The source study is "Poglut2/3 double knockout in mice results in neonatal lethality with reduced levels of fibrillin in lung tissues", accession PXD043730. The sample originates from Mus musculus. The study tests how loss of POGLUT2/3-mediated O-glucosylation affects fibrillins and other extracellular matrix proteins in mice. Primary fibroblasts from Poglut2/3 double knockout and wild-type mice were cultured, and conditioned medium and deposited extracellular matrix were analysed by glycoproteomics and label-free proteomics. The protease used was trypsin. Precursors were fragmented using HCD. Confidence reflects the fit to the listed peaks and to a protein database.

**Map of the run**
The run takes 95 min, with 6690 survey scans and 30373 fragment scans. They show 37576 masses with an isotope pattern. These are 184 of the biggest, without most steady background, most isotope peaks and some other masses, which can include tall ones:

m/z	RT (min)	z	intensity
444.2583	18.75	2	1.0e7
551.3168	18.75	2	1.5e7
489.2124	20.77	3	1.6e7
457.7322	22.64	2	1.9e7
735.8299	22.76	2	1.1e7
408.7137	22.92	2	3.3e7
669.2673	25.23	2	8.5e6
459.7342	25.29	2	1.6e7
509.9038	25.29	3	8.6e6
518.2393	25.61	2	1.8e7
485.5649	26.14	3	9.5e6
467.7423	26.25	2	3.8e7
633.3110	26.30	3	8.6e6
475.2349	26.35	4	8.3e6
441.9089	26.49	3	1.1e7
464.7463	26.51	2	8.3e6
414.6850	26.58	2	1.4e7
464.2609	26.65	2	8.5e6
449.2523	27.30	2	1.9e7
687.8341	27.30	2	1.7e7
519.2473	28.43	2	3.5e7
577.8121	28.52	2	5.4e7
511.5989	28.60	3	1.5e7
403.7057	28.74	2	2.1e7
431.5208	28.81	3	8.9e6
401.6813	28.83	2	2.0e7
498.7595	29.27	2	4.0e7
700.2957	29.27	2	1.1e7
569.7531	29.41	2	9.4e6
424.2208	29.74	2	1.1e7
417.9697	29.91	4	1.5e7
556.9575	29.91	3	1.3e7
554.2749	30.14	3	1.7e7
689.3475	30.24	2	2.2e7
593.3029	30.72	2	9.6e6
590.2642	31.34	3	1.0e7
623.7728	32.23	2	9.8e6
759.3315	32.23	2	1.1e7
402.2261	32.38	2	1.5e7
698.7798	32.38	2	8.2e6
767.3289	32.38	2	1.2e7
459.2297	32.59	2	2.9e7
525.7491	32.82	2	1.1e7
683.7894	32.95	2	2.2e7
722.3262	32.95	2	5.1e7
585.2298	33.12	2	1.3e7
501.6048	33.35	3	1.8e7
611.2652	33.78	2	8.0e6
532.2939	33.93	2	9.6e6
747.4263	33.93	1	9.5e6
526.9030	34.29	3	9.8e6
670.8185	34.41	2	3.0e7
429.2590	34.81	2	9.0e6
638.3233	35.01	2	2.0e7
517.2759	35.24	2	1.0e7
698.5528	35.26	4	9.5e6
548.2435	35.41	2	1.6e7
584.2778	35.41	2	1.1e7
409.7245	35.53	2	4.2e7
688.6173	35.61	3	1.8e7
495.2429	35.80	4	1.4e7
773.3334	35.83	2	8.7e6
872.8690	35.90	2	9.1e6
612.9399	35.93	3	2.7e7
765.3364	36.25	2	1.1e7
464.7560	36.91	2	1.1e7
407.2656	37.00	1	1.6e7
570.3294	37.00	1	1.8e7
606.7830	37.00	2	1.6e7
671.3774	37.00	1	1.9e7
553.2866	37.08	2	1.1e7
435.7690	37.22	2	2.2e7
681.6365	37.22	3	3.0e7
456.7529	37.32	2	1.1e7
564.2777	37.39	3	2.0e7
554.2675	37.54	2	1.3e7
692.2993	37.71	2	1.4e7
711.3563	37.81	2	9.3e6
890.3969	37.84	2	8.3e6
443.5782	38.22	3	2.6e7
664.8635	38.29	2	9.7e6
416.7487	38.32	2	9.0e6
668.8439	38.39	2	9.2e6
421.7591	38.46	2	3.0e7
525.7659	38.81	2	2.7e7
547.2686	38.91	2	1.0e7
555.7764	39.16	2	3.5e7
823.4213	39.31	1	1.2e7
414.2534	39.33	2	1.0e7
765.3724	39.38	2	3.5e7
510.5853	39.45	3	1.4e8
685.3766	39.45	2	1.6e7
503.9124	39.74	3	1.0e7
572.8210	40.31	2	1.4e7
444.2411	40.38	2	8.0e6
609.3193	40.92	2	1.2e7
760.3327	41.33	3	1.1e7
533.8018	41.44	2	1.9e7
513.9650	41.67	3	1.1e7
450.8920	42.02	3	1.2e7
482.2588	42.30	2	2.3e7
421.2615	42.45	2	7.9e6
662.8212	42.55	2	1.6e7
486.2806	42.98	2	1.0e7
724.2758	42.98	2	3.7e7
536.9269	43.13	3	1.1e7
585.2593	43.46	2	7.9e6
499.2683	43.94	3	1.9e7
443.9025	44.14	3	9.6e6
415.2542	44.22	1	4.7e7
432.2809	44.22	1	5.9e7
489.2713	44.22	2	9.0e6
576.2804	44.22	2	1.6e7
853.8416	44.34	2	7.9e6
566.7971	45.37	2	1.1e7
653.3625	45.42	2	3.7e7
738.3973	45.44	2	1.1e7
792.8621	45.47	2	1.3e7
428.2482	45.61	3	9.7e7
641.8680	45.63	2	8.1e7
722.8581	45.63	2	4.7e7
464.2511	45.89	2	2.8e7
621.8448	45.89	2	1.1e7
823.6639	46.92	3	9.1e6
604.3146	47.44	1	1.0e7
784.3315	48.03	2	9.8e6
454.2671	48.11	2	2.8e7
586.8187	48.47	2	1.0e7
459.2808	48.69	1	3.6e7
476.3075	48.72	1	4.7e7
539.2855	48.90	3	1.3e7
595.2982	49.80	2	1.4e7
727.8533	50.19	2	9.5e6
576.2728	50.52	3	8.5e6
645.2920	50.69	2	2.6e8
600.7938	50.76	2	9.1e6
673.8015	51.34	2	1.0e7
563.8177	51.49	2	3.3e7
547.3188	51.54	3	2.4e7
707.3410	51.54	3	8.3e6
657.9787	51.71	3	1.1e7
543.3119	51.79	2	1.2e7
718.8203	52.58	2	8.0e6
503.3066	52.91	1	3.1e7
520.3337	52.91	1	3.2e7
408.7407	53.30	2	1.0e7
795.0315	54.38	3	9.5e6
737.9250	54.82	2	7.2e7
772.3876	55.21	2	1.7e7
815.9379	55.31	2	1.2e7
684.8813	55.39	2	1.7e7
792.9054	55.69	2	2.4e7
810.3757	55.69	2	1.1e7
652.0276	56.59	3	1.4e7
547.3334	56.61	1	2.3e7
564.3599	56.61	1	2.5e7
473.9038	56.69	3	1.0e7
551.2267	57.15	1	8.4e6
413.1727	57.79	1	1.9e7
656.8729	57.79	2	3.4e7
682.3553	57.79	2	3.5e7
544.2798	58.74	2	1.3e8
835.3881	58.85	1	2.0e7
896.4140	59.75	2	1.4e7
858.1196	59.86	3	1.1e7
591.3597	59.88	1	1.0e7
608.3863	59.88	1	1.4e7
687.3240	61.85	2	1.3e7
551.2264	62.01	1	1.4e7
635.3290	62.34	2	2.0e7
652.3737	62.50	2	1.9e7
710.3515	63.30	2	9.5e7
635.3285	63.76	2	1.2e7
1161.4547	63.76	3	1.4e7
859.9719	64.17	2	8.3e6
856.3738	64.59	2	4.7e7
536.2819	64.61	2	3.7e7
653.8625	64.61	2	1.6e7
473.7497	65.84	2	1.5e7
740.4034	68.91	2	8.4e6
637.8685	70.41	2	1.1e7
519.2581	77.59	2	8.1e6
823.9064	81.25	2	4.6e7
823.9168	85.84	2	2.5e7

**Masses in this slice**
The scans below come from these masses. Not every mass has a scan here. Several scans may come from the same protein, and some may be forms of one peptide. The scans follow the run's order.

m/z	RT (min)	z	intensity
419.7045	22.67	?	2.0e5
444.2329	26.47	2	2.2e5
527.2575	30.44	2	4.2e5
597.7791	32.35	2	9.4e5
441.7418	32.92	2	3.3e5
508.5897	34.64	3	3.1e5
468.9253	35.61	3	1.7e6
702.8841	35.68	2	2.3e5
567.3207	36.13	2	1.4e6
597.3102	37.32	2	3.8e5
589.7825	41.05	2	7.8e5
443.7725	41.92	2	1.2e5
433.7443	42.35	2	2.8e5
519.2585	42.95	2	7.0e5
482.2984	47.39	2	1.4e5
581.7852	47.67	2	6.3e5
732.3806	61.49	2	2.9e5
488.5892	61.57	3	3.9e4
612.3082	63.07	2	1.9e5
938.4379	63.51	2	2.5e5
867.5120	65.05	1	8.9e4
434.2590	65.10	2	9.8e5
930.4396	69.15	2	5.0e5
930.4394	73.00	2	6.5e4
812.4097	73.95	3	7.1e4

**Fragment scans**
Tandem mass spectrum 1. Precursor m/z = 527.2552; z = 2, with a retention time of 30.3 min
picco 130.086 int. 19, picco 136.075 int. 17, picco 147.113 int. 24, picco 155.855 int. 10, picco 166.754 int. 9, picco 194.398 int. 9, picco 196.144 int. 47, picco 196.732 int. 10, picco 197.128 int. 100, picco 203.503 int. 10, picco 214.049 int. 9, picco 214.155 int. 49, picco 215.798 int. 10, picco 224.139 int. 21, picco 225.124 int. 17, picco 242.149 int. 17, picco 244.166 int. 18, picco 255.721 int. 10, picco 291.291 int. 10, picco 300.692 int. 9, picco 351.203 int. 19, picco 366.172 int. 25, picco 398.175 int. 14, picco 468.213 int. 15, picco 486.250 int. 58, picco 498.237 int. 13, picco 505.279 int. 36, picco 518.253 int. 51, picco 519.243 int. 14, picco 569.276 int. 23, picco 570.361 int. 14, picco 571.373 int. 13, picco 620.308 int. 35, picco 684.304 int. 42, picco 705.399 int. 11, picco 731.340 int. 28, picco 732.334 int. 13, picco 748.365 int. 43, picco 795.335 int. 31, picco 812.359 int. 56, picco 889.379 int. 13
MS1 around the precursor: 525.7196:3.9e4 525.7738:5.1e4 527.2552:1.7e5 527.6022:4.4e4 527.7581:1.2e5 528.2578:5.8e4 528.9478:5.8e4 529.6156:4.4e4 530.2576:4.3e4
Fragment matches: y1 at 147.11, y3 at 351.20, y4 at 498.24, y5 at 569.28, y6 at 684.30, y7 at 812.36, b2 at 242.15, y1-NH3 at 130.09, y5-CH4SO at 505.28, y7-CH4SO at 748.37, y7-NH3 at 795.34, y7-NH3++ at 398.18, b2-H2O at 224.14, b2-NH3 at 225.12, b4-NH3 at 468.21, b8-H2O at 889.38, a2 at 214.16, prec-H2O++ at 518.25
Call: QIQDAM(ox)GFK, 99%
Source protein: Plasminogen activator inhibitor 1 (Serpine1, P22777)

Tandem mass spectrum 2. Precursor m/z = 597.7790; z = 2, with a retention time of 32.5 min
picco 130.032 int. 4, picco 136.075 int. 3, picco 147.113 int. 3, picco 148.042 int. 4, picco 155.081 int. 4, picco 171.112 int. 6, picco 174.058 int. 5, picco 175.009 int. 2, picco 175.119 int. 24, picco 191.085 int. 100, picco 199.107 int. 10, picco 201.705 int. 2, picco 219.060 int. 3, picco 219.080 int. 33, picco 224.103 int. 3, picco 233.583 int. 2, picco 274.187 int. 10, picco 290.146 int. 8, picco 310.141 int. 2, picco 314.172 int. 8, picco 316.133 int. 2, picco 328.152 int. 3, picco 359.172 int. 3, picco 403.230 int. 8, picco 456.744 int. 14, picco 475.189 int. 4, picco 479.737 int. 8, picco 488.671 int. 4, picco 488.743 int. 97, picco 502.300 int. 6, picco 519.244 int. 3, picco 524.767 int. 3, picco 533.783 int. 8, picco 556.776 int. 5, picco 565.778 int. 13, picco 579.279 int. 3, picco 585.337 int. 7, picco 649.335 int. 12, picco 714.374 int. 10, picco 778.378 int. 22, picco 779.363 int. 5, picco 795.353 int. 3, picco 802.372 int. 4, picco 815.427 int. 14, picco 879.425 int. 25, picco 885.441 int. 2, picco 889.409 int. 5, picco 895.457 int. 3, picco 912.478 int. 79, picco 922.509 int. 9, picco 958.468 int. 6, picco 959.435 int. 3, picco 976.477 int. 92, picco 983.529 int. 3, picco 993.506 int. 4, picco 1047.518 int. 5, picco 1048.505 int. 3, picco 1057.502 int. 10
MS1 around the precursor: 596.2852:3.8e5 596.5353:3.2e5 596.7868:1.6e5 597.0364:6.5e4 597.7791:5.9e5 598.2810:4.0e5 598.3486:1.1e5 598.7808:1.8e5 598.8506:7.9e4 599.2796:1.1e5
Fragment matches: y1 at 175.12, y2 at 290.15, y3 at 403.23, y4 at 502.30, y5 at 649.34, y6 at 778.38, y7 at 879.43, y8 at 976.48, y8++ at 488.74, y9 at 1047.52, b2 at 219.08, b3 at 316.13, y5-CH4SO at 585.34, y6-CH4SO at 714.37, y7-CH4SO at 815.43, y8-CH4SO at 912.48, y8-H2O at 958.47, y8-CH4SO++ at 456.74, y8-H2O++ at 479.74, b2-CH4SO at 155.08, a2 at 191.09, prec-CH4SO++ at 565.78, PT-CO internal at 171.11, PT internal at 199.11, PTE-H2O internal at 310.14, PTE internal at 328.15, PTEM(ox) internal at 475.19
Call: M(ox)APTEM(ox)VIDR, 99%
Source protein: Plasminogen activator inhibitor 1 (Serpine1, P22777)

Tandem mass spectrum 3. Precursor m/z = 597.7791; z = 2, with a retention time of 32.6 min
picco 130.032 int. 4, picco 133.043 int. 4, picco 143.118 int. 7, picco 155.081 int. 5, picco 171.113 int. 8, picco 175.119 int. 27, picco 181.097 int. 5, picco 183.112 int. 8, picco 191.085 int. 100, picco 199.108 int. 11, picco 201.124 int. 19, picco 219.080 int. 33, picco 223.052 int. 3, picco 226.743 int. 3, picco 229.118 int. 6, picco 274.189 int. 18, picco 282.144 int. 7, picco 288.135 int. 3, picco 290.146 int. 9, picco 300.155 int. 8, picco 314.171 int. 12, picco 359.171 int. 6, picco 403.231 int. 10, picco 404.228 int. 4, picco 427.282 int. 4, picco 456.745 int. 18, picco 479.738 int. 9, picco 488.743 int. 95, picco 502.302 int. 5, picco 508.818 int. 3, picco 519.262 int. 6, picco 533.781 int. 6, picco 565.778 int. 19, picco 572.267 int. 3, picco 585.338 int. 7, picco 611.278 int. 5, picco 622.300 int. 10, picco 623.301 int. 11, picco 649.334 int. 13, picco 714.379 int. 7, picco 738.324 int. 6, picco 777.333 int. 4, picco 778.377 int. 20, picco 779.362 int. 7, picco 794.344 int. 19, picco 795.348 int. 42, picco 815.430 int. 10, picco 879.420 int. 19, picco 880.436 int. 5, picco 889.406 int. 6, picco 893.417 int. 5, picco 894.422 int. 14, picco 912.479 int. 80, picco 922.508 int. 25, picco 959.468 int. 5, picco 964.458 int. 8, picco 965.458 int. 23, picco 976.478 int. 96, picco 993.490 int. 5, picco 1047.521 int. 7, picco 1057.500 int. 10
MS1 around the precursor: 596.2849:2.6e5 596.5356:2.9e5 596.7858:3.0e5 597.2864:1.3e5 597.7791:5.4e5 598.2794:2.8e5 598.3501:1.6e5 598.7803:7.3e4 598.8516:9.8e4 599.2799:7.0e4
The same precursor as scan 2 and at about the same time. Shared peaks include that scan's y3, y4, y5, y6, y7, y8, y8++ and y9.
Fragment matches: y1 at 175.12, y2 at 290.15, y3 at 403.23, y4 at 502.30, y5 at 649.33, y6 at 778.38, y7 at 879.42, y8 at 976.48, y8++ at 488.74, y9 at 1047.52, b2 at 219.08, y5-CH4SO at 585.34, y6-CH4SO at 714.38, y7-CH4SO at 815.43, y8-CH4SO at 912.48, y8-CH4SO++ at 456.75, y8-H2O++ at 479.74, b2-CH4SO at 155.08, a2 at 191.09, a3 at 288.14, prec-CH4SO++ at 565.78, PT-CO internal at 171.11, PT-H2O internal at 181.10, PT internal at 199.11, ID-CO internal at 201.12, ID internal at 229.12
Call: M(ox)APTEM(ox)VIDR, 99%
Source protein: Plasminogen activator inhibitor 1 (Serpine1, P22777)

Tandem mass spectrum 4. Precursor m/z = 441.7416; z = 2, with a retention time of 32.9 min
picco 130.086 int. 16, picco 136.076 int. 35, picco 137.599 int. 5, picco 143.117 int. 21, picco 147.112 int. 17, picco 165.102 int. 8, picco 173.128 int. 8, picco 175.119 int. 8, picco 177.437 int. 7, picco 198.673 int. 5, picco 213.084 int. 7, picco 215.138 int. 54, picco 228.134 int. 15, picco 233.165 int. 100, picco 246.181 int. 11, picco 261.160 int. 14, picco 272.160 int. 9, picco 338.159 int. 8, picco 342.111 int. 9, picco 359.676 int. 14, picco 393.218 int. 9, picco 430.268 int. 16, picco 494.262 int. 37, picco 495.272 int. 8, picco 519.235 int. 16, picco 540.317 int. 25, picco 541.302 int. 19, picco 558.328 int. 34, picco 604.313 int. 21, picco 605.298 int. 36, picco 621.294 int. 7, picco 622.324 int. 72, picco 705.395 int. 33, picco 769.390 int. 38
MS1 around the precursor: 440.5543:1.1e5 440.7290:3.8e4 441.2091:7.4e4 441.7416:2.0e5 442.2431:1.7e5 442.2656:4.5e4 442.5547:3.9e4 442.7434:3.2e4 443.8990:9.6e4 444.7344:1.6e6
Fragment matches: y1 at 147.11, y2 at 246.18, y3 at 393.22, y4 at 494.26, y5 at 622.32, y6 at 769.39, b2 at 261.16, y1-NH3 at 130.09, y4-CH4SO at 430.27, y5-CH4SO at 558.33, y5-H2O at 604.31, y5-NH3 at 605.30, y6-CH4SO at 705.40, a2 at 233.17
Call: LFQTM(ox)VK, 99%
Source protein: Plasminogen activator inhibitor 1 (Serpine1, P22777)

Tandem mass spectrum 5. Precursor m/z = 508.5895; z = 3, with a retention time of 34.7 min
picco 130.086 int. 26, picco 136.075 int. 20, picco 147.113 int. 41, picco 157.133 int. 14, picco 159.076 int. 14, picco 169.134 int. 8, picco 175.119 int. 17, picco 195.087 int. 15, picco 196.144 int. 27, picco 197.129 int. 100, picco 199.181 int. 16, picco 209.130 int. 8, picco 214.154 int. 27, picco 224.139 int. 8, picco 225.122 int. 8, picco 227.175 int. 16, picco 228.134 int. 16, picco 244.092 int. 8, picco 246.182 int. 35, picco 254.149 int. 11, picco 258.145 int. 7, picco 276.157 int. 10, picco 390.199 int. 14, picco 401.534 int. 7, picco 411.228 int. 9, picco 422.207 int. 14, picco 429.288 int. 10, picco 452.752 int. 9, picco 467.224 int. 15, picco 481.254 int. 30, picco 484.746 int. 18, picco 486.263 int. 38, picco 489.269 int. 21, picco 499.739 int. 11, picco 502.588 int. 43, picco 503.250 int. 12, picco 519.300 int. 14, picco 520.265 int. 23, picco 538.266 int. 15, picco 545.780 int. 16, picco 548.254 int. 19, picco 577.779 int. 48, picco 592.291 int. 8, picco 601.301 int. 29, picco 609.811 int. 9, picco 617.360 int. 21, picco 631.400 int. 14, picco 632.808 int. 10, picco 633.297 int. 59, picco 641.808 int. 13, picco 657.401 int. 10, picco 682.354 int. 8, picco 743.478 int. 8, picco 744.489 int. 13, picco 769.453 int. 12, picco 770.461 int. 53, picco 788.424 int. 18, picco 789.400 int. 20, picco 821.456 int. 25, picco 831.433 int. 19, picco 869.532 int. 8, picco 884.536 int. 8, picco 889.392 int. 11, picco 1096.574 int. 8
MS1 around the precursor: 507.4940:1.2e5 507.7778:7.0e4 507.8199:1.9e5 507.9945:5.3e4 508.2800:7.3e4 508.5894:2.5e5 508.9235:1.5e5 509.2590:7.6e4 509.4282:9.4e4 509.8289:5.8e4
Fragment matches: y1 at 147.11, y2 at 276.16, y3 at 390.20, y4 at 489.27, y5 at 617.36, y7 at 821.46, y7++ at 411.23, y8++ at 484.75, y9++ at 520.27, y10++ at 577.78, y11++ at 641.81, y1-NH3 at 130.09, y2-H2O at 258.15, y10-CH4SO++ at 545.78, y11-CH4SO++ at 609.81, y11-H2O++ at 632.81, y11-NH3++ at 633.30, b2-H2O at 224.14, b2-NH3 at 225.12, b4-H2O at 467.22, b5-H2O at 538.27, b8-H2O at 889.39, a2 at 214.15, prec-H2O+++ at 502.59
Call: QIQDAM(ox)GFKVNEK, 99%
Source protein: Plasminogen activator inhibitor 1 (Serpine1, P22777)

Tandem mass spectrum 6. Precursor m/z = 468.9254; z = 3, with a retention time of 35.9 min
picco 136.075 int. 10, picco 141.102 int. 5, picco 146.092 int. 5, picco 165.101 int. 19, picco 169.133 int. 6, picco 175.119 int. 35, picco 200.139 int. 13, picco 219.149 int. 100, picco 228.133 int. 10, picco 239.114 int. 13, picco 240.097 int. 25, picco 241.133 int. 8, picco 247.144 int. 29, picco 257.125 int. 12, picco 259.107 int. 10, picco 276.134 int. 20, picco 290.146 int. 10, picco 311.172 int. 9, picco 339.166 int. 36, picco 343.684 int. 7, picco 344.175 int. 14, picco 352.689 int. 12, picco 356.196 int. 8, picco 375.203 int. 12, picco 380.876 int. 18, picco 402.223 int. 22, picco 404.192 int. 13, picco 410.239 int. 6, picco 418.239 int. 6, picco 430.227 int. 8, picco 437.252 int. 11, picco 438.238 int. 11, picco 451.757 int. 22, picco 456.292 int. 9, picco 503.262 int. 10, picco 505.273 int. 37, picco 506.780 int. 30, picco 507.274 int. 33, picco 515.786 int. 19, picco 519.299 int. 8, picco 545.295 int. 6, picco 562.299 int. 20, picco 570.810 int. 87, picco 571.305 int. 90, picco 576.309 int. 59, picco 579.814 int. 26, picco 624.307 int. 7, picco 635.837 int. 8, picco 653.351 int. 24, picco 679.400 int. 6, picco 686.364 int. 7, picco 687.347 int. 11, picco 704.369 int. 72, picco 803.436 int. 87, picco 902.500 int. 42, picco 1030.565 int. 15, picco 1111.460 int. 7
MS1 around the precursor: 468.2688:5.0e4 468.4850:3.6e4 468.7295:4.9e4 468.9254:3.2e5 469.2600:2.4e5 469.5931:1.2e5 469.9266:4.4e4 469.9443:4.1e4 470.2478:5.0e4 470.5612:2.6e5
Fragment matches: y1 at 175.12, y2 at 290.15, y3 at 418.24, y4 at 505.27, y5 at 576.31, y6 at 704.37, y6++ at 352.69, y7 at 803.44, y7++ at 402.22, y8 at 902.50, y8++ at 451.76, y9 at 1030.57, y9++ at 515.79, y10++ at 579.81, y11++ at 653.35, b2 at 247.14, b3 at 375.20, b4 at 503.26, y6-H2O at 686.36, y6-NH3 at 687.35, y6-H2O++ at 343.68, y6-NH3++ at 344.18, y9-H2O++ at 506.78, y9-NH3++ at 507.27, y10-H2O++ at 570.81, y10-NH3++ at 571.31, a2 at 219.15, QV-CO internal at 200.14, QV internal at 228.13, QQ internal at 257.13, FQ internal at 276.13, QQV internal at 356.20, FQQ internal at 404.19
Call: VFQQVVQASKDR, 99%
Source protein: Plasminogen activator inhibitor 1 (Serpine1, P22777)

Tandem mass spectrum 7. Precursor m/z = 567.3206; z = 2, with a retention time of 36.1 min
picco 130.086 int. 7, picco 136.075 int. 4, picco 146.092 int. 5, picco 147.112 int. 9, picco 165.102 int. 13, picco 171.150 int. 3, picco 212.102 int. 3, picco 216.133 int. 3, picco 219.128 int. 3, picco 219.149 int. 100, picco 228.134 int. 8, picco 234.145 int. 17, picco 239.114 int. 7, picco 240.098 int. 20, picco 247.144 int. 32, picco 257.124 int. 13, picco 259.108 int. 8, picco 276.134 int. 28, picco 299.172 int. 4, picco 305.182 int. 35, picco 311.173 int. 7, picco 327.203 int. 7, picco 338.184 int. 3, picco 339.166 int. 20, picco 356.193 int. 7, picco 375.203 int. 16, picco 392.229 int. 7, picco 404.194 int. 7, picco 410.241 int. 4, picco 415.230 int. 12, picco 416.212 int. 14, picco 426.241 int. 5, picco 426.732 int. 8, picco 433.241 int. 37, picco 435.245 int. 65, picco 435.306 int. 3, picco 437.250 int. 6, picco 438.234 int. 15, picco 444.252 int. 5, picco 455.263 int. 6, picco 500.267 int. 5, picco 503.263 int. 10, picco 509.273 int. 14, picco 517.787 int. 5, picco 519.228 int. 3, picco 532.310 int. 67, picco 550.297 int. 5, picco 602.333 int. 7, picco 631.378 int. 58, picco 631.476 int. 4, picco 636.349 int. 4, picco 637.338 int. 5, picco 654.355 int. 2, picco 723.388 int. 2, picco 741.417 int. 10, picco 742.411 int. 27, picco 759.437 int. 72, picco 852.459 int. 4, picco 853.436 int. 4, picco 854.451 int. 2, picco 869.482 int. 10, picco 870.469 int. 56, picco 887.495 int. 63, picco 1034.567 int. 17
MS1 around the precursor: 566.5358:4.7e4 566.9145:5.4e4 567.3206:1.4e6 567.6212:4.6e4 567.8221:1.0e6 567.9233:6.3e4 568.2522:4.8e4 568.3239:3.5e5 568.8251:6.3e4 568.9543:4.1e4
Against scan 6, the neutral mass is about 271.13 Da lighter. Recurring here: that scan's b2, b3 and b4. Moved by the same mass: that scan's y3 to 147.11 (y1 here), y4 to 234.15 (y2 here), y5 to 305.18 (y3 here), y6 to 433.24 (y4 here), y7 to 532.31 (y5 here).
Fragment matches: y1 at 147.11, y2 at 234.15, y3 at 305.18, y4 at 433.24, y5 at 532.31, y6 at 631.38, y7 at 759.44, y8 at 887.50, y8++ at 444.25, y9 at 1034.57, y9++ at 517.79, b2 at 247.14, b3 at 375.20, b4 at 503.26, b5 at 602.33, y1-NH3 at 130.09, y2-H2O at 216.13, y4-H2O at 415.23, y4-NH3 at 416.21, y7-NH3 at 742.41, y8-H2O at 869.48, y8-NH3 at 870.47, y8-H2O++ at 435.25, y9-NH3++ at 509.27, a2 at 219.15, QV internal at 228.13, QQ internal at 257.12, FQ internal at 276.13, VQA internal at 299.17, QVV internal at 327.20, QQV internal at 356.19, FQQ internal at 404.19, QQVV internal at 455.26
Call: VFQQVVQASK, 99%
Source protein: Plasminogen activator inhibitor 1 (Serpine1, P22777)

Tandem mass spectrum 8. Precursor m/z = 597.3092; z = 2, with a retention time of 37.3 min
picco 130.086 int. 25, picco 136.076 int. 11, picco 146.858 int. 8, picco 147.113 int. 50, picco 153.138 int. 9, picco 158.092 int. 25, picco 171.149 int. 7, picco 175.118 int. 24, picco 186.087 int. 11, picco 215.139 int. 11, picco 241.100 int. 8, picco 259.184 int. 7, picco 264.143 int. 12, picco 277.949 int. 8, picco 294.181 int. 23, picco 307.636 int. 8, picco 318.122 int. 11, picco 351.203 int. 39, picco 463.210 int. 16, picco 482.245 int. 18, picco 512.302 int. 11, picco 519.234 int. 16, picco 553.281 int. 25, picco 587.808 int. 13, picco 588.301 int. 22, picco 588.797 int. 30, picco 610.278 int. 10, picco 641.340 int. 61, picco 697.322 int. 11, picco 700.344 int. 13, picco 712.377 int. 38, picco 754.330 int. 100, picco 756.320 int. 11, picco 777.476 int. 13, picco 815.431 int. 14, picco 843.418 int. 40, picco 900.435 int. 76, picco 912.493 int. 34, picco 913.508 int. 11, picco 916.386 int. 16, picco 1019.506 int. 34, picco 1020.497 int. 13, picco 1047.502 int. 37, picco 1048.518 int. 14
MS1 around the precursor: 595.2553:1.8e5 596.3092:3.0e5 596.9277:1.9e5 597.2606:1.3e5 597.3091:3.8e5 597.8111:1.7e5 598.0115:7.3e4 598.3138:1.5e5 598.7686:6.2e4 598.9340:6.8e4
Fragment matches: y1 at 147.11, y2 at 294.18, y3 at 351.20, y4 at 482.25, y5 at 553.28, b5 at 641.34, b6 at 712.38, b7 at 843.42, b8 at 900.44, b9 at 1047.50, y1-NH3 at 130.09, y9-H2O at 1019.51, y9-NH3 at 1020.50, prec-H2O++ at 588.30, prec-NH3++ at 588.80
Call: RQIQDAMGFK, 99%
Source protein: Plasminogen activator inhibitor 1 (Serpine1, P22777)

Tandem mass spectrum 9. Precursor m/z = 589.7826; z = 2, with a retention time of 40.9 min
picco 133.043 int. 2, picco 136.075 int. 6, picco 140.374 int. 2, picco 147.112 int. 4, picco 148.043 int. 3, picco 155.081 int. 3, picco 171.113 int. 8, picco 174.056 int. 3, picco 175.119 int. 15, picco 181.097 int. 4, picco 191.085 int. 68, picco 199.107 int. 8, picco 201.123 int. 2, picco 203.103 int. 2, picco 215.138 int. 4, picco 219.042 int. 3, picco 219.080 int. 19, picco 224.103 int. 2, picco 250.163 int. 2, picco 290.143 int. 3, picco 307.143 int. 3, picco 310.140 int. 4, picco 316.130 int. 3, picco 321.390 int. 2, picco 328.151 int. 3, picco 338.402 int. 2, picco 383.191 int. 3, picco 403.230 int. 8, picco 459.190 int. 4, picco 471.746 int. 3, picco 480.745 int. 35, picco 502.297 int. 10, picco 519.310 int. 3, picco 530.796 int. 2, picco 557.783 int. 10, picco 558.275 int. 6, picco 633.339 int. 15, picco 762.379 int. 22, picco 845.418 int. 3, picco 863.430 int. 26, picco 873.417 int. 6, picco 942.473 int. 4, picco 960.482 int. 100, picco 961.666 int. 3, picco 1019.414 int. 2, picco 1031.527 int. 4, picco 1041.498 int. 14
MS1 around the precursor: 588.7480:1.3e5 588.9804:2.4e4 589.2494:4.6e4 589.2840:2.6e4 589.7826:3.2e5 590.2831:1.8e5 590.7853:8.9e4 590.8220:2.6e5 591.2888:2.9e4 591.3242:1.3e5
Against scan 2, the neutral mass is about 15.99 Da lighter. The peaks in common include that scan's b2, b3, y1, y2, y3 and y4. Moved by the same mass, divided by the ion's charge: scan 2's y5 to 633.34, y6 to 762.38, y7 to 863.43, y8 to 960.48, y8++ to 480.75.
Fragment matches: y1 at 175.12, y2 at 290.14, y3 at 403.23, y4 at 502.30, y5 at 633.34, y6 at 762.38, y7 at 863.43, y8 at 960.48, y8++ at 480.75, y9 at 1031.53, b2 at 219.08, b3 at 316.13, y7-H2O at 845.42, y8-H2O at 942.47, b2-CH4SO at 155.08, a2 at 191.09, prec-CH4SO++ at 557.78, PT-CO internal at 171.11, PT-H2O internal at 181.10, PT internal at 199.11, PTE-H2O internal at 310.14, PTE internal at 328.15, PTEM internal at 459.19
Call: M(ox)APTEMVIDR, 99%
Source protein: Plasminogen activator inhibitor 1 (Serpine1, P22777)

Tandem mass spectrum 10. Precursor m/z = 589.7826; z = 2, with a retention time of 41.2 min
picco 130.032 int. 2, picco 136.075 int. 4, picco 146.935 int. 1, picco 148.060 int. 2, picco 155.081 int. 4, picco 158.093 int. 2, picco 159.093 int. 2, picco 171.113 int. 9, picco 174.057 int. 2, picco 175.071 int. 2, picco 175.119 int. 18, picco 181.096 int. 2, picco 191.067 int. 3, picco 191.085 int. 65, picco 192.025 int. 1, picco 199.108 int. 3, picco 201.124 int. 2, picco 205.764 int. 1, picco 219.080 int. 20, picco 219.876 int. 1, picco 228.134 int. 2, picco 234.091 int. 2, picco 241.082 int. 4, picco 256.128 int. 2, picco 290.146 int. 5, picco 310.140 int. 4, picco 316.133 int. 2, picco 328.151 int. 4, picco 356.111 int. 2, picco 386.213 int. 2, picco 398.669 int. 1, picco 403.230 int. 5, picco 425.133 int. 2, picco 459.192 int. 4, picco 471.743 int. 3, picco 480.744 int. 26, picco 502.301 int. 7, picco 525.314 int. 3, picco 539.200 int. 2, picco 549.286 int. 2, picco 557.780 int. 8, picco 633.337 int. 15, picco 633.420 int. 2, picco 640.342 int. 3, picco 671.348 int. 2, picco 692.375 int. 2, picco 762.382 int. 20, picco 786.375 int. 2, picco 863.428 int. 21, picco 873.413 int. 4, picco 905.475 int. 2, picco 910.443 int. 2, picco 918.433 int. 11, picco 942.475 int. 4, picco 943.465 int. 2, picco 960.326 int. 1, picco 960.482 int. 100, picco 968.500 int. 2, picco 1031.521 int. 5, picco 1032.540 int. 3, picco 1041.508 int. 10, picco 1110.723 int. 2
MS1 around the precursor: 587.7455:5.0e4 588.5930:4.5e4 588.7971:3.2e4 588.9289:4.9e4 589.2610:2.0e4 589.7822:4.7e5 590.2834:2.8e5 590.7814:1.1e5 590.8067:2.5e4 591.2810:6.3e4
The same precursor as scan 9 and at about the same time. Recurring here: that scan's y3, y4, y5, y6, y7, y8, y8++ and y9.
Fragment matches: y1 at 175.12, y2 at 290.15, y3 at 403.23, y4 at 502.30, y5 at 633.34, y6 at 762.38, y7 at 863.43, y8 at 960.48, y8++ at 480.74, y9 at 1031.52, b2 at 219.08, b3 at 316.13, y1-NH3 at 158.09, y8-H2O at 942.48, y8-H2O++ at 471.74, b2-CH4SO at 155.08, a2 at 191.09, prec-CH4SO++ at 557.78, PT-CO internal at 171.11, PT-H2O internal at 181.10, PT internal at 199.11, PTE-H2O internal at 310.14, PTE internal at 328.15, PTEM internal at 459.19, PTEMVI internal at 671.35
Call: M(ox)APTEMVIDR, 99%
Source protein: Plasminogen activator inhibitor 1 (Serpine1, P22777)

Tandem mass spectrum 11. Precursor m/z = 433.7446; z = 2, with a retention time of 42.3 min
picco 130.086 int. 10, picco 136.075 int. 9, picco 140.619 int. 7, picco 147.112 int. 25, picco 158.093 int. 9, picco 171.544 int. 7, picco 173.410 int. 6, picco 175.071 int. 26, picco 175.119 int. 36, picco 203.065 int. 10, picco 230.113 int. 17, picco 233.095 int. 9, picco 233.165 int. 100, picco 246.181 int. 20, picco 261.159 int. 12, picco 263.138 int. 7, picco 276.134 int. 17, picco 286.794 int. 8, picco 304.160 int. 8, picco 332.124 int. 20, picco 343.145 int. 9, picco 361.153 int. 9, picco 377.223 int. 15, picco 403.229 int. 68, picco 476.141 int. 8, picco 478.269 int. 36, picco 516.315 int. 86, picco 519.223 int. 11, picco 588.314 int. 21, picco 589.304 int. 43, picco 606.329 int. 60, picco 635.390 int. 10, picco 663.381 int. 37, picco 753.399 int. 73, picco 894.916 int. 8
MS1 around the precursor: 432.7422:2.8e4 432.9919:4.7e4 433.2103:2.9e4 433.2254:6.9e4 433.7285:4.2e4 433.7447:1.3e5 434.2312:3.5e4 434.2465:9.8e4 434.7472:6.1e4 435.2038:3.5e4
Relative to scan 4, this peptide measures about 15.99 Da lighter. Shared peaks include that scan's b2, y1 and y2. Moved by the same mass: that scan's y3 to 377.22, y4 to 478.27, y5 to 606.33, y6 to 753.40.
Fragment matches: y1 at 147.11, y2 at 246.18, y3 at 377.22, y4 at 478.27, y5 at 606.33, y6 at 753.40, b2 at 261.16, y1-NH3 at 130.09, y5-H2O at 588.31, y5-NH3 at 589.30, a2 at 233.17, QT internal at 230.11, TM internal at 233.10, FQ internal at 276.13, QTM-H2O internal at 343.15, QTM internal at 361.15
Call: LFQTMVK, 99%
Source protein: Plasminogen activator inhibitor 1 (Serpine1, P22777)

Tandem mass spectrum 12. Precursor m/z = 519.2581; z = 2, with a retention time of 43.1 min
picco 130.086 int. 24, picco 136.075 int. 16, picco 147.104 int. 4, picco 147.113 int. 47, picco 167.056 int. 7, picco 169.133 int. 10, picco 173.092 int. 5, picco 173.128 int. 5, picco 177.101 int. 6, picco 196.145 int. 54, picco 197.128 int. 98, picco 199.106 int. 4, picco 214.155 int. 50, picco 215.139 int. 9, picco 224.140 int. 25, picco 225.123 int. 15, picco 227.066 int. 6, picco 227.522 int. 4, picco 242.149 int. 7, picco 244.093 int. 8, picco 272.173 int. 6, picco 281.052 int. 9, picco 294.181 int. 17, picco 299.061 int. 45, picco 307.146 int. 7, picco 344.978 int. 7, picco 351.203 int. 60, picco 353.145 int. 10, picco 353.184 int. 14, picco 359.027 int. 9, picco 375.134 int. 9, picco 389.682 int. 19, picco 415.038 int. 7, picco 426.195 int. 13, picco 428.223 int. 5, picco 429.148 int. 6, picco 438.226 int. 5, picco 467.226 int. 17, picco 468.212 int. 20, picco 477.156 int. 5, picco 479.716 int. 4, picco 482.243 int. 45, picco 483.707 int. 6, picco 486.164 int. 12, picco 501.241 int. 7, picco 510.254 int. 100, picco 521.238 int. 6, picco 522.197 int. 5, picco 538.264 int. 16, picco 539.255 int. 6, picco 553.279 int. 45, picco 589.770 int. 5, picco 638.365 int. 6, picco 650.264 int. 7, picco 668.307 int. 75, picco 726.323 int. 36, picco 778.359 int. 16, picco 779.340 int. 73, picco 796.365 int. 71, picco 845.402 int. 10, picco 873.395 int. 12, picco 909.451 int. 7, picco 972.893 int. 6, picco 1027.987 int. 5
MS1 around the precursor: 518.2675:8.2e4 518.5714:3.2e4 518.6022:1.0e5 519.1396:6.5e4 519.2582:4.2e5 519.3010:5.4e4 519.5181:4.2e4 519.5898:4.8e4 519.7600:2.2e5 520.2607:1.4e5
Against scan 1, this peptide measures about 15.99 Da lighter. Recurring here: that scan's b2, y1 and y3. Shifted by that mass: that scan's y4 to 482.24, y5 to 553.28, y6 to 668.31, y7 to 796.37.
Fragment matches: y1 at 147.11, y2 at 294.18, y3 at 351.20, y4 at 482.24, y5 at 553.28, y6 at 668.31, y7 at 796.37, y8 at 909.45, b2 at 242.15, y1-NH3 at 130.09, y7-H2O at 778.36, y7-NH3 at 779.34, y7-H2O++ at 389.68, b2-H2O at 224.14, b2-NH3 at 225.12, b3-NH3 at 353.18, b4-H2O at 467.23, b4-NH3 at 468.21, b5-H2O at 538.26, b7-H2O at 726.32, b8-H2O at 873.40, a2 at 214.16, prec-H2O++ at 510.25, QD internal at 244.09, DAMG internal at 375.13
Call: QIQDAMGFK, 99%
Source protein: Plasminogen activator inhibitor 1 (Serpine1, P22777)

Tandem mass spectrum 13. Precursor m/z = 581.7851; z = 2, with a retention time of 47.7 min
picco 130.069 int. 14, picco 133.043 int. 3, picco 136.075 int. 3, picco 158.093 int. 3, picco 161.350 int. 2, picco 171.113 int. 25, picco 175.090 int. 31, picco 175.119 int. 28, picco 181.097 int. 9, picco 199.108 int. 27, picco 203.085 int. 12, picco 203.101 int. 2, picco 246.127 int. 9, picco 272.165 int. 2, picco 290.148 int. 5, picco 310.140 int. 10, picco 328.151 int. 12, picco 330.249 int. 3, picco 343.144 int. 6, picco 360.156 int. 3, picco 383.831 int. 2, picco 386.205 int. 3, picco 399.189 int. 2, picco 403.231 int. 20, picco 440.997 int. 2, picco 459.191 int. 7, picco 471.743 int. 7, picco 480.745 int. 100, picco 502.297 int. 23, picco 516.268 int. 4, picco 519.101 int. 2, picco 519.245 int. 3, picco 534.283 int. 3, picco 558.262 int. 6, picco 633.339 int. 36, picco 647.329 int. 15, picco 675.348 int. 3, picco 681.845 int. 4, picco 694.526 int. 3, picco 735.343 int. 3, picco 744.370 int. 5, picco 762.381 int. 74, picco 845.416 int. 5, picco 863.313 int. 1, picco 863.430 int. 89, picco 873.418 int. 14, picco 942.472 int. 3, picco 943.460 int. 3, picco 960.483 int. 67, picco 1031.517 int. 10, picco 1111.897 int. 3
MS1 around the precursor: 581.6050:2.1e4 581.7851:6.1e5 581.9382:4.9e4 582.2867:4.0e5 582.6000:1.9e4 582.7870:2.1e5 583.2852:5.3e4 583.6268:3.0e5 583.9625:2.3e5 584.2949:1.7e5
Compared with scan 9, this peptide measures about 15.99 Da lighter. The peaks in common include that scan's y3, y4, y5, y6, y7, y8, y8++ and y9. Shifted by that mass: scan 9's b2 to 203.09.
Fragment matches: y1 at 175.12, y2 at 290.15, y3 at 403.23, y4 at 502.30, y5 at 633.34, y6 at 762.38, y7 at 863.43, y8 at 960.48, y8++ at 480.75, y9 at 1031.52, y9++ at 516.27, b2 at 203.09, b8 at 873.42, y1-NH3 at 158.09, y3-NH3 at 386.21, y6-H2O at 744.37, y7-H2O at 845.42, y8-H2O at 942.47, y8-NH3 at 943.46, y8-H2O++ at 471.74, a2 at 175.09, PT-CO internal at 171.11, PT-H2O internal at 181.10, PT internal at 199.11, PTE-H2O internal at 310.14, PTE internal at 328.15, EMV internal at 360.16, APTE internal at 399.19, PTEM internal at 459.19, PTEMV internal at 558.26
Call: MAPTEMVIDR, 99%
Source protein: Plasminogen activator inhibitor 1 (Serpine1, P22777)

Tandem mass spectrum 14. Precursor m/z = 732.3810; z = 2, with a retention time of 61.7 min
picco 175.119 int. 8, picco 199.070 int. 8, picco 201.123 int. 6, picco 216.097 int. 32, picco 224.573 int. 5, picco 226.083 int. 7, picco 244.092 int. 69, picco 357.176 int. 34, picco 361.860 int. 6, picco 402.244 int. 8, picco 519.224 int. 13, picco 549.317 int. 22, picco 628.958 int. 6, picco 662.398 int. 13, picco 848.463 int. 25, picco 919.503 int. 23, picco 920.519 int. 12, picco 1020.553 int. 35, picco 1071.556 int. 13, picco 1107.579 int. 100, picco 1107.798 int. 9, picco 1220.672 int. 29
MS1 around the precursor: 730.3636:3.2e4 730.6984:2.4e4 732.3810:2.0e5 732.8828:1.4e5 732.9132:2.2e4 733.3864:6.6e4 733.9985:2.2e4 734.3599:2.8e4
Fragment matches: y1 at 175.12, y3 at 402.24, y4 at 549.32, y5 at 662.40, y7 at 848.46, y8 at 919.50, y9 at 1020.55, y10 at 1107.58, y11 at 1220.67, b2 at 244.09, b3 at 357.18, b2-H2O at 226.08, a2 at 216.10, IS internal at 201.12
Call: NEISTADAIFVQR, 99%
Source protein: Plasminogen activator inhibitor 1 (Serpine1, P22777)

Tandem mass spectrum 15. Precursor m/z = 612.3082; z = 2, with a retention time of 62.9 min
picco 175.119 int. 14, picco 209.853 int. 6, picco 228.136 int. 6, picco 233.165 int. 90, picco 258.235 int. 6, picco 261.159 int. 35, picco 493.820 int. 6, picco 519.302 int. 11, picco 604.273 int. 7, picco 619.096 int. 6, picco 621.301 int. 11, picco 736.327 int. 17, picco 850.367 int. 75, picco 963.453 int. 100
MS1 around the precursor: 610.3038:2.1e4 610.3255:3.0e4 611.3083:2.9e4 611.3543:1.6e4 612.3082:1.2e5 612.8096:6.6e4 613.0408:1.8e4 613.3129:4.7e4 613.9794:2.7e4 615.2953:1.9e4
Fragment matches: y1 at 175.12, y4 at 621.30, y5 at 736.33, y6 at 850.37, y7 at 963.45, b2 at 261.16, y4-NH3 at 604.27, a2 at 233.17, IN internal at 228.14
Call: FIINDW(diox)VER, 85%
Source protein: Plasminogen activator inhibitor 1 (Serpine1, P22777)

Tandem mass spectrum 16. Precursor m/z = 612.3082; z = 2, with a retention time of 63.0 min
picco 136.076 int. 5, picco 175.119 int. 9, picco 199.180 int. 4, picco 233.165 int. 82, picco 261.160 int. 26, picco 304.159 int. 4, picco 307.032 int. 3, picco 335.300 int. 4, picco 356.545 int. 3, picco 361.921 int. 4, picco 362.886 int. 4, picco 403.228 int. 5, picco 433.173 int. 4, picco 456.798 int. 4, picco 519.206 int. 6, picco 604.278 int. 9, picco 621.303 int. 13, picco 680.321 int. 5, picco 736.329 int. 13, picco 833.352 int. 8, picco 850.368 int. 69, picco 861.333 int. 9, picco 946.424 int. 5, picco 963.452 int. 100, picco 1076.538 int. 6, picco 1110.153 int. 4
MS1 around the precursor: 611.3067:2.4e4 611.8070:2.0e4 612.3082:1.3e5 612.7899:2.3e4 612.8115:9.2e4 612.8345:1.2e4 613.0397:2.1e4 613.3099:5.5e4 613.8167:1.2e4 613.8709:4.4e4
The same precursor as scan 15 and at about the same time. Recurring here: scan 15's b2, y1, y4, y5, y6 and y7.
Fragment matches: y1 at 175.12, y2 at 304.16, y3 at 403.23, y4 at 621.30, y5 at 736.33, y6 at 850.37, y7 at 963.45, y8 at 1076.54, b2 at 261.16, y4-NH3 at 604.28, y7-NH3 at 946.42, a2 at 233.17, DW(diox)V internal at 433.17
Call: FIINDW(diox)VER, 90%
Source protein: Plasminogen activator inhibitor 1 (Serpine1, P22777)

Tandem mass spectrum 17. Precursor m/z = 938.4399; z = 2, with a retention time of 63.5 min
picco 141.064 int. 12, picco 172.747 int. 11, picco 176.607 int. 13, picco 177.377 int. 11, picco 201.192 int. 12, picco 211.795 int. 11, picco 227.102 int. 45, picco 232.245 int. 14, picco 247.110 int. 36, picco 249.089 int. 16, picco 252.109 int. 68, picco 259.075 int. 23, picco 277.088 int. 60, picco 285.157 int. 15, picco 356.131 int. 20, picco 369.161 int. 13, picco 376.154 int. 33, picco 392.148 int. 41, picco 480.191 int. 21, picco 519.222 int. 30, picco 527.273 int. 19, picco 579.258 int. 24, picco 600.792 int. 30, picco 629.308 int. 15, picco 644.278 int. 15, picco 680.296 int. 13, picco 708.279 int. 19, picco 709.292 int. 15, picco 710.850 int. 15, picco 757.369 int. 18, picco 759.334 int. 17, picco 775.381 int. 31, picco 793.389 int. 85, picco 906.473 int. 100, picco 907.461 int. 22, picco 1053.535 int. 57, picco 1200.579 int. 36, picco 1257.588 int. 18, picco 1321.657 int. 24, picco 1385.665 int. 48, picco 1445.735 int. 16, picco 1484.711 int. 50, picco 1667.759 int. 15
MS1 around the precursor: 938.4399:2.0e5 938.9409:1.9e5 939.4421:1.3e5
Fragment matches: y3 at 392.15, b2 at 252.11, b5 at 579.26, b6 at 680.30, b7 at 793.39, b8 at 906.47, b9 at 1053.54, b9++ at 527.27, b10 at 1200.58, b10++ at 600.79, b11 at 1257.59, b11++ at 629.31, b12 at 1385.67, b13 at 1484.71, y2-H2O at 227.10, y7-CH4SO at 759.33, b7-H2O at 775.38, b12-CH4SO at 1321.66, VM(ox) internal at 247.11, M(ox)E-H2O internal at 259.08, M(ox)E internal at 277.09, GQV internal at 285.16, VM(ox)E internal at 376.15, FM(ox)GQ internal at 480.19
Call: HNPTETILFM(ox)GQVM(ox)EP, 99%
Source protein: Plasminogen activator inhibitor 1 (Serpine1, P22777)

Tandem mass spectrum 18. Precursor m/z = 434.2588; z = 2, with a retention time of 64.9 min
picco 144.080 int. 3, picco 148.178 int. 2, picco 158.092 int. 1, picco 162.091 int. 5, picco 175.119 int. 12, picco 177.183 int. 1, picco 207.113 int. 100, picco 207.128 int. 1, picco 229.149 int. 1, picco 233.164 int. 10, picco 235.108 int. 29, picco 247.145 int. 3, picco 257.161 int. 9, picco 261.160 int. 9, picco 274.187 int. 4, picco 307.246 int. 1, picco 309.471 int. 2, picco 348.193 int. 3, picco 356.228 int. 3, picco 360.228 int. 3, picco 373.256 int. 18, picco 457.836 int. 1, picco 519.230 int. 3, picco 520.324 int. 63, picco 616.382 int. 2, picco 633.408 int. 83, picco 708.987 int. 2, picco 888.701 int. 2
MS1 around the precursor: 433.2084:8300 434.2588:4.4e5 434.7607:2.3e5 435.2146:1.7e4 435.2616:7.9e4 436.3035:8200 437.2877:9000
Fragment matches: y1 at 175.12, y2 at 274.19, y3 at 373.26, y4 at 520.32, y5 at 633.41, b2 at 235.11, b3 at 348.19, y1-NH3 at 158.09, y2-NH3 at 257.16, y3-NH3 at 356.23, y5-NH3 at 616.38, a2 at 207.11, FL-CO internal at 233.16, FV internal at 247.15, FL internal at 261.16, LFV internal at 360.23
Call: SFLFVVR, 99%
Source protein: Plasminogen activator inhibitor 1 (Serpine1, P22777)

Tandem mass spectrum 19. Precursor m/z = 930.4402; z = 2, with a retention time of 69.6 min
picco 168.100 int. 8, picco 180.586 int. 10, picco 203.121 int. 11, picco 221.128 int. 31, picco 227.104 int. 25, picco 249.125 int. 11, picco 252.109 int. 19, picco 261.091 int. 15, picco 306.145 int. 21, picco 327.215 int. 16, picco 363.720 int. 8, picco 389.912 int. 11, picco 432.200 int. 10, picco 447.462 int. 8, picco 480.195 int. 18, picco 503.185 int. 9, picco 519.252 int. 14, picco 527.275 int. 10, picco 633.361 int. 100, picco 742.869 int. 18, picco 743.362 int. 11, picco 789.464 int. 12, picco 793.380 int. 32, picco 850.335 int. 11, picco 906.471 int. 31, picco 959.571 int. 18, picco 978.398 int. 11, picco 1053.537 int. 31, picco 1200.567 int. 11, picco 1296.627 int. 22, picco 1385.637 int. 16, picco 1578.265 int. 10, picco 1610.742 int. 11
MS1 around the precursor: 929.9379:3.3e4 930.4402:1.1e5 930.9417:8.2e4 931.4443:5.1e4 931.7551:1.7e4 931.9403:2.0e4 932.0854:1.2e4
Compared with scan 17, this peptide measures about 16.00 Da lighter. Recurring here: that scan's b2, b7, b8, b9, b9++, b10 and b12.
Fragment matches: b2 at 252.11, b7 at 793.38, b8 at 906.47, b9 at 1053.54, b9++ at 527.28, b10 at 1200.57, b12 at 1385.64, b13++ at 742.87, y2-H2O at 227.10, b4-H2O at 432.20, FM(ox)GQ internal at 480.20
Call: HNPTETILFM(ox)GQVMEP, 90%
Source protein: Plasminogen activator inhibitor 1 (Serpine1, P22777)

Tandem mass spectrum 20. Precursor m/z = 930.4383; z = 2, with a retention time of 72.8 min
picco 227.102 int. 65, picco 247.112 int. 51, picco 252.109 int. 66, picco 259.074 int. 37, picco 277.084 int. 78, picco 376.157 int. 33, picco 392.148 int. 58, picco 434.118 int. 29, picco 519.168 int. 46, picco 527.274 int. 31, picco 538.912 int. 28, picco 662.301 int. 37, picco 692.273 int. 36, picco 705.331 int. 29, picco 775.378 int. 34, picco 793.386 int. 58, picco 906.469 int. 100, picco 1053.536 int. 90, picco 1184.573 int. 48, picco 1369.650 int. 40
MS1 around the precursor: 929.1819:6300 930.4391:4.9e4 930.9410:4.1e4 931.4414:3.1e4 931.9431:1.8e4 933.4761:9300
Same precursor as scan 19, but 3 min later. A modification may sit on another residue here, which would move the fragments between the two sites. The peaks in common include scan 19's b2, b7, b8, b9 and b9++.
Fragment matches: y3 at 392.15, b2 at 252.11, b7 at 793.39, b8 at 906.47, b9 at 1053.54, b9++ at 527.27, b10 at 1184.57, b12 at 1369.65, y2-H2O at 227.10, b7-H2O at 775.38, VM(ox) internal at 247.11, M(ox)E-H2O internal at 259.07, M(ox)E internal at 277.08, VM(ox)E internal at 376.16
Call: HNPTETILFMGQVM(ox)EP, 90%
Source protein: Plasminogen activator inhibitor 1 (Serpine1, P22777)

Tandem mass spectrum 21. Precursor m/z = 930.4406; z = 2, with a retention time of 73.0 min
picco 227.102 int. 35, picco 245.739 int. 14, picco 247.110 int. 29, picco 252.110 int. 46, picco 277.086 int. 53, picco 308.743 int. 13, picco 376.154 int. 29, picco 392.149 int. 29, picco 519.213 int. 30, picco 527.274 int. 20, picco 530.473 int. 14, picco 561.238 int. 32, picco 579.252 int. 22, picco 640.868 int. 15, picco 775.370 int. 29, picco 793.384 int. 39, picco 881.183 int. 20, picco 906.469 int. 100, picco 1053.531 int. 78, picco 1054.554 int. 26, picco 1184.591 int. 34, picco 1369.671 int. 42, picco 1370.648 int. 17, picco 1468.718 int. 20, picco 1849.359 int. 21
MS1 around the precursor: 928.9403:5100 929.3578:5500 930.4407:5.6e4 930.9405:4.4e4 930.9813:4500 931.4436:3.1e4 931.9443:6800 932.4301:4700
Same precursor as scan 19, but 3 min later. A modification may sit on another residue here, which would move the fragments between the two sites. The peaks in common include scan 19's b2, b7, b8, b9 and b9++.
Fragment matches: y3 at 392.15, b2 at 252.11, b5 at 579.25, b7 at 793.38, b8 at 906.47, b9 at 1053.53, b9++ at 527.27, b10 at 1184.59, b12 at 1369.67, b13 at 1468.72, y2-H2O at 227.10, b5-H2O at 561.24, b7-H2O at 775.37, VM(ox) internal at 247.11, M(ox)E internal at 277.09, VM(ox)E internal at 376.15
Call: HNPTETILFMGQVM(ox)EP, 99%
Source protein: Plasminogen activator inhibitor 1 (Serpine1, P22777)

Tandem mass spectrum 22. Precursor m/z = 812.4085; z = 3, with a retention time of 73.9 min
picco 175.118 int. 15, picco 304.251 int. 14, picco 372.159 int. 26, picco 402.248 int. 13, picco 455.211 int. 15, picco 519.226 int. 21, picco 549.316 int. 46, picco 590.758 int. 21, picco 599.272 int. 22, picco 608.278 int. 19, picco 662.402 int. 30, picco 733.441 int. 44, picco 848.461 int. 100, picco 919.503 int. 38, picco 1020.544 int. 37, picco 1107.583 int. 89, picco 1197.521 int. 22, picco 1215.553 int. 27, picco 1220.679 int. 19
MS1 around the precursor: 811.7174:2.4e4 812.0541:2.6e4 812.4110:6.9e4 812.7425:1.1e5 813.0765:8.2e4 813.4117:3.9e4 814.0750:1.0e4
Against scan 14, the neutral mass is about 971.46 Da heavier. The peaks in common include scan 14's y3, y4, y5, y7, y8, y9, y10 and y11. Moved by the same mass: scan 14's b2 to 1215.55 (b10 here).
Fragment matches: y1 at 175.12, y3 at 402.25, y4 at 549.32, y5 at 662.40, y6 at 733.44, y7 at 848.46, y8 at 919.50, y9 at 1020.54, y10 at 1107.58, y11 at 1220.68, b10 at 1215.55, b10++ at 608.28, b3-H2O at 372.16, b10-H2O++ at 599.27
Call: ELM(ox)GPWNKNEISTADAIFVQR, 99%
Source protein: Plasminogen activator inhibitor 1 (Serpine1, P22777)

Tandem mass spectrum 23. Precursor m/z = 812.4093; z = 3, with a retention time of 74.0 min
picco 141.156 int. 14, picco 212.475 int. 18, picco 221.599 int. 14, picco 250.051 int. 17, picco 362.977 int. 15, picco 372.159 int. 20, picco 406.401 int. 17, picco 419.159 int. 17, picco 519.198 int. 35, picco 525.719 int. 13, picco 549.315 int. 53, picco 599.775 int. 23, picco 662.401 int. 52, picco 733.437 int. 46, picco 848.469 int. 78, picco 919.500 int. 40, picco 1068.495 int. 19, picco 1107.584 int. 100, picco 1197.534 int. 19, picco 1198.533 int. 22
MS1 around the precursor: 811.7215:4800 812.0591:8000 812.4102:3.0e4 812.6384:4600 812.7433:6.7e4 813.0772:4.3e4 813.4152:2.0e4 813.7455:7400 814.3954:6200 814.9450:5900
Same precursor as scan 22 and at about the same time. Recurring here: that scan's y4, y5, y6, y7, y8 and y10.
Fragment matches: y4 at 549.32, y5 at 662.40, y6 at 733.44, y7 at 848.47, y8 at 919.50, y10 at 1107.58, b3-H2O at 372.16, b9-H2O at 1068.50, b10-H2O at 1197.53, b10-NH3 at 1198.53
Call: ELM(ox)GPWNKNEISTADAIFVQR, 90%
Source protein: Plasminogen activator inhibitor 1 (Serpine1, P22777)

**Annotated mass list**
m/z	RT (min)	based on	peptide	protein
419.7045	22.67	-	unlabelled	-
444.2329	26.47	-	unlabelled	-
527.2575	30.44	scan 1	QIQDAM(ox)GFK	Serpine1
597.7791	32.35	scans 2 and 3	M(ox)APTEM(ox)VIDR	Serpine1
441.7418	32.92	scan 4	LFQTM(ox)VK	Serpine1
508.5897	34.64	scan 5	QIQDAM(ox)GFKVNEK	Serpine1
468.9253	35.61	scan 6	VFQQVVQASKDR	Serpine1
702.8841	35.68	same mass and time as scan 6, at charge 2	VFQQVVQASKDR	Serpine1
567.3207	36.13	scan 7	VFQQVVQASK	Serpine1
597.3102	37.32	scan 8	RQIQDAMGFK	Serpine1
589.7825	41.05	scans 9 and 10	M(ox)APTEMVIDR	Serpine1
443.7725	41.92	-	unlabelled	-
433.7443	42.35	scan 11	LFQTMVK	Serpine1
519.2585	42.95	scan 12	QIQDAMGFK	Serpine1
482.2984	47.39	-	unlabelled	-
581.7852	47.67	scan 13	MAPTEMVIDR	Serpine1
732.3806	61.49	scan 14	NEISTADAIFVQR	Serpine1
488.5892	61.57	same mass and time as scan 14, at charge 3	NEISTADAIFVQR	Serpine1
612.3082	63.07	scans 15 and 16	FIINDW(diox)VER	Serpine1
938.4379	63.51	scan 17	HNPTETILFM(ox)GQVM(ox)EP	Serpine1
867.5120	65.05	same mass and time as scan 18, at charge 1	SFLFVVR	Serpine1
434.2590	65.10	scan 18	SFLFVVR	Serpine1
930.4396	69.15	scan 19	HNPTETILFM(ox)GQVMEP	Serpine1
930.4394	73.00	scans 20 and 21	HNPTETILFMGQVM(ox)EP	Serpine1
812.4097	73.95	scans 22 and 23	ELM(ox)GPWNKNEISTADAIFVQR	Serpine1

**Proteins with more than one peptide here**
- Scans 1, 2, 3, 4, 5, 6, 7, 8, 9, 10, 11, 12, 13, 14, 15, 16, 17, 18, 19, 20, 21, 22 and 23: 12 peptides of Plasminogen activator inhibitor 1 (Serpine1, P22777). These scans cover residues 42-53, 79-92, 104-124, 139-145, 157-165 and 370-402 of its 402 residues.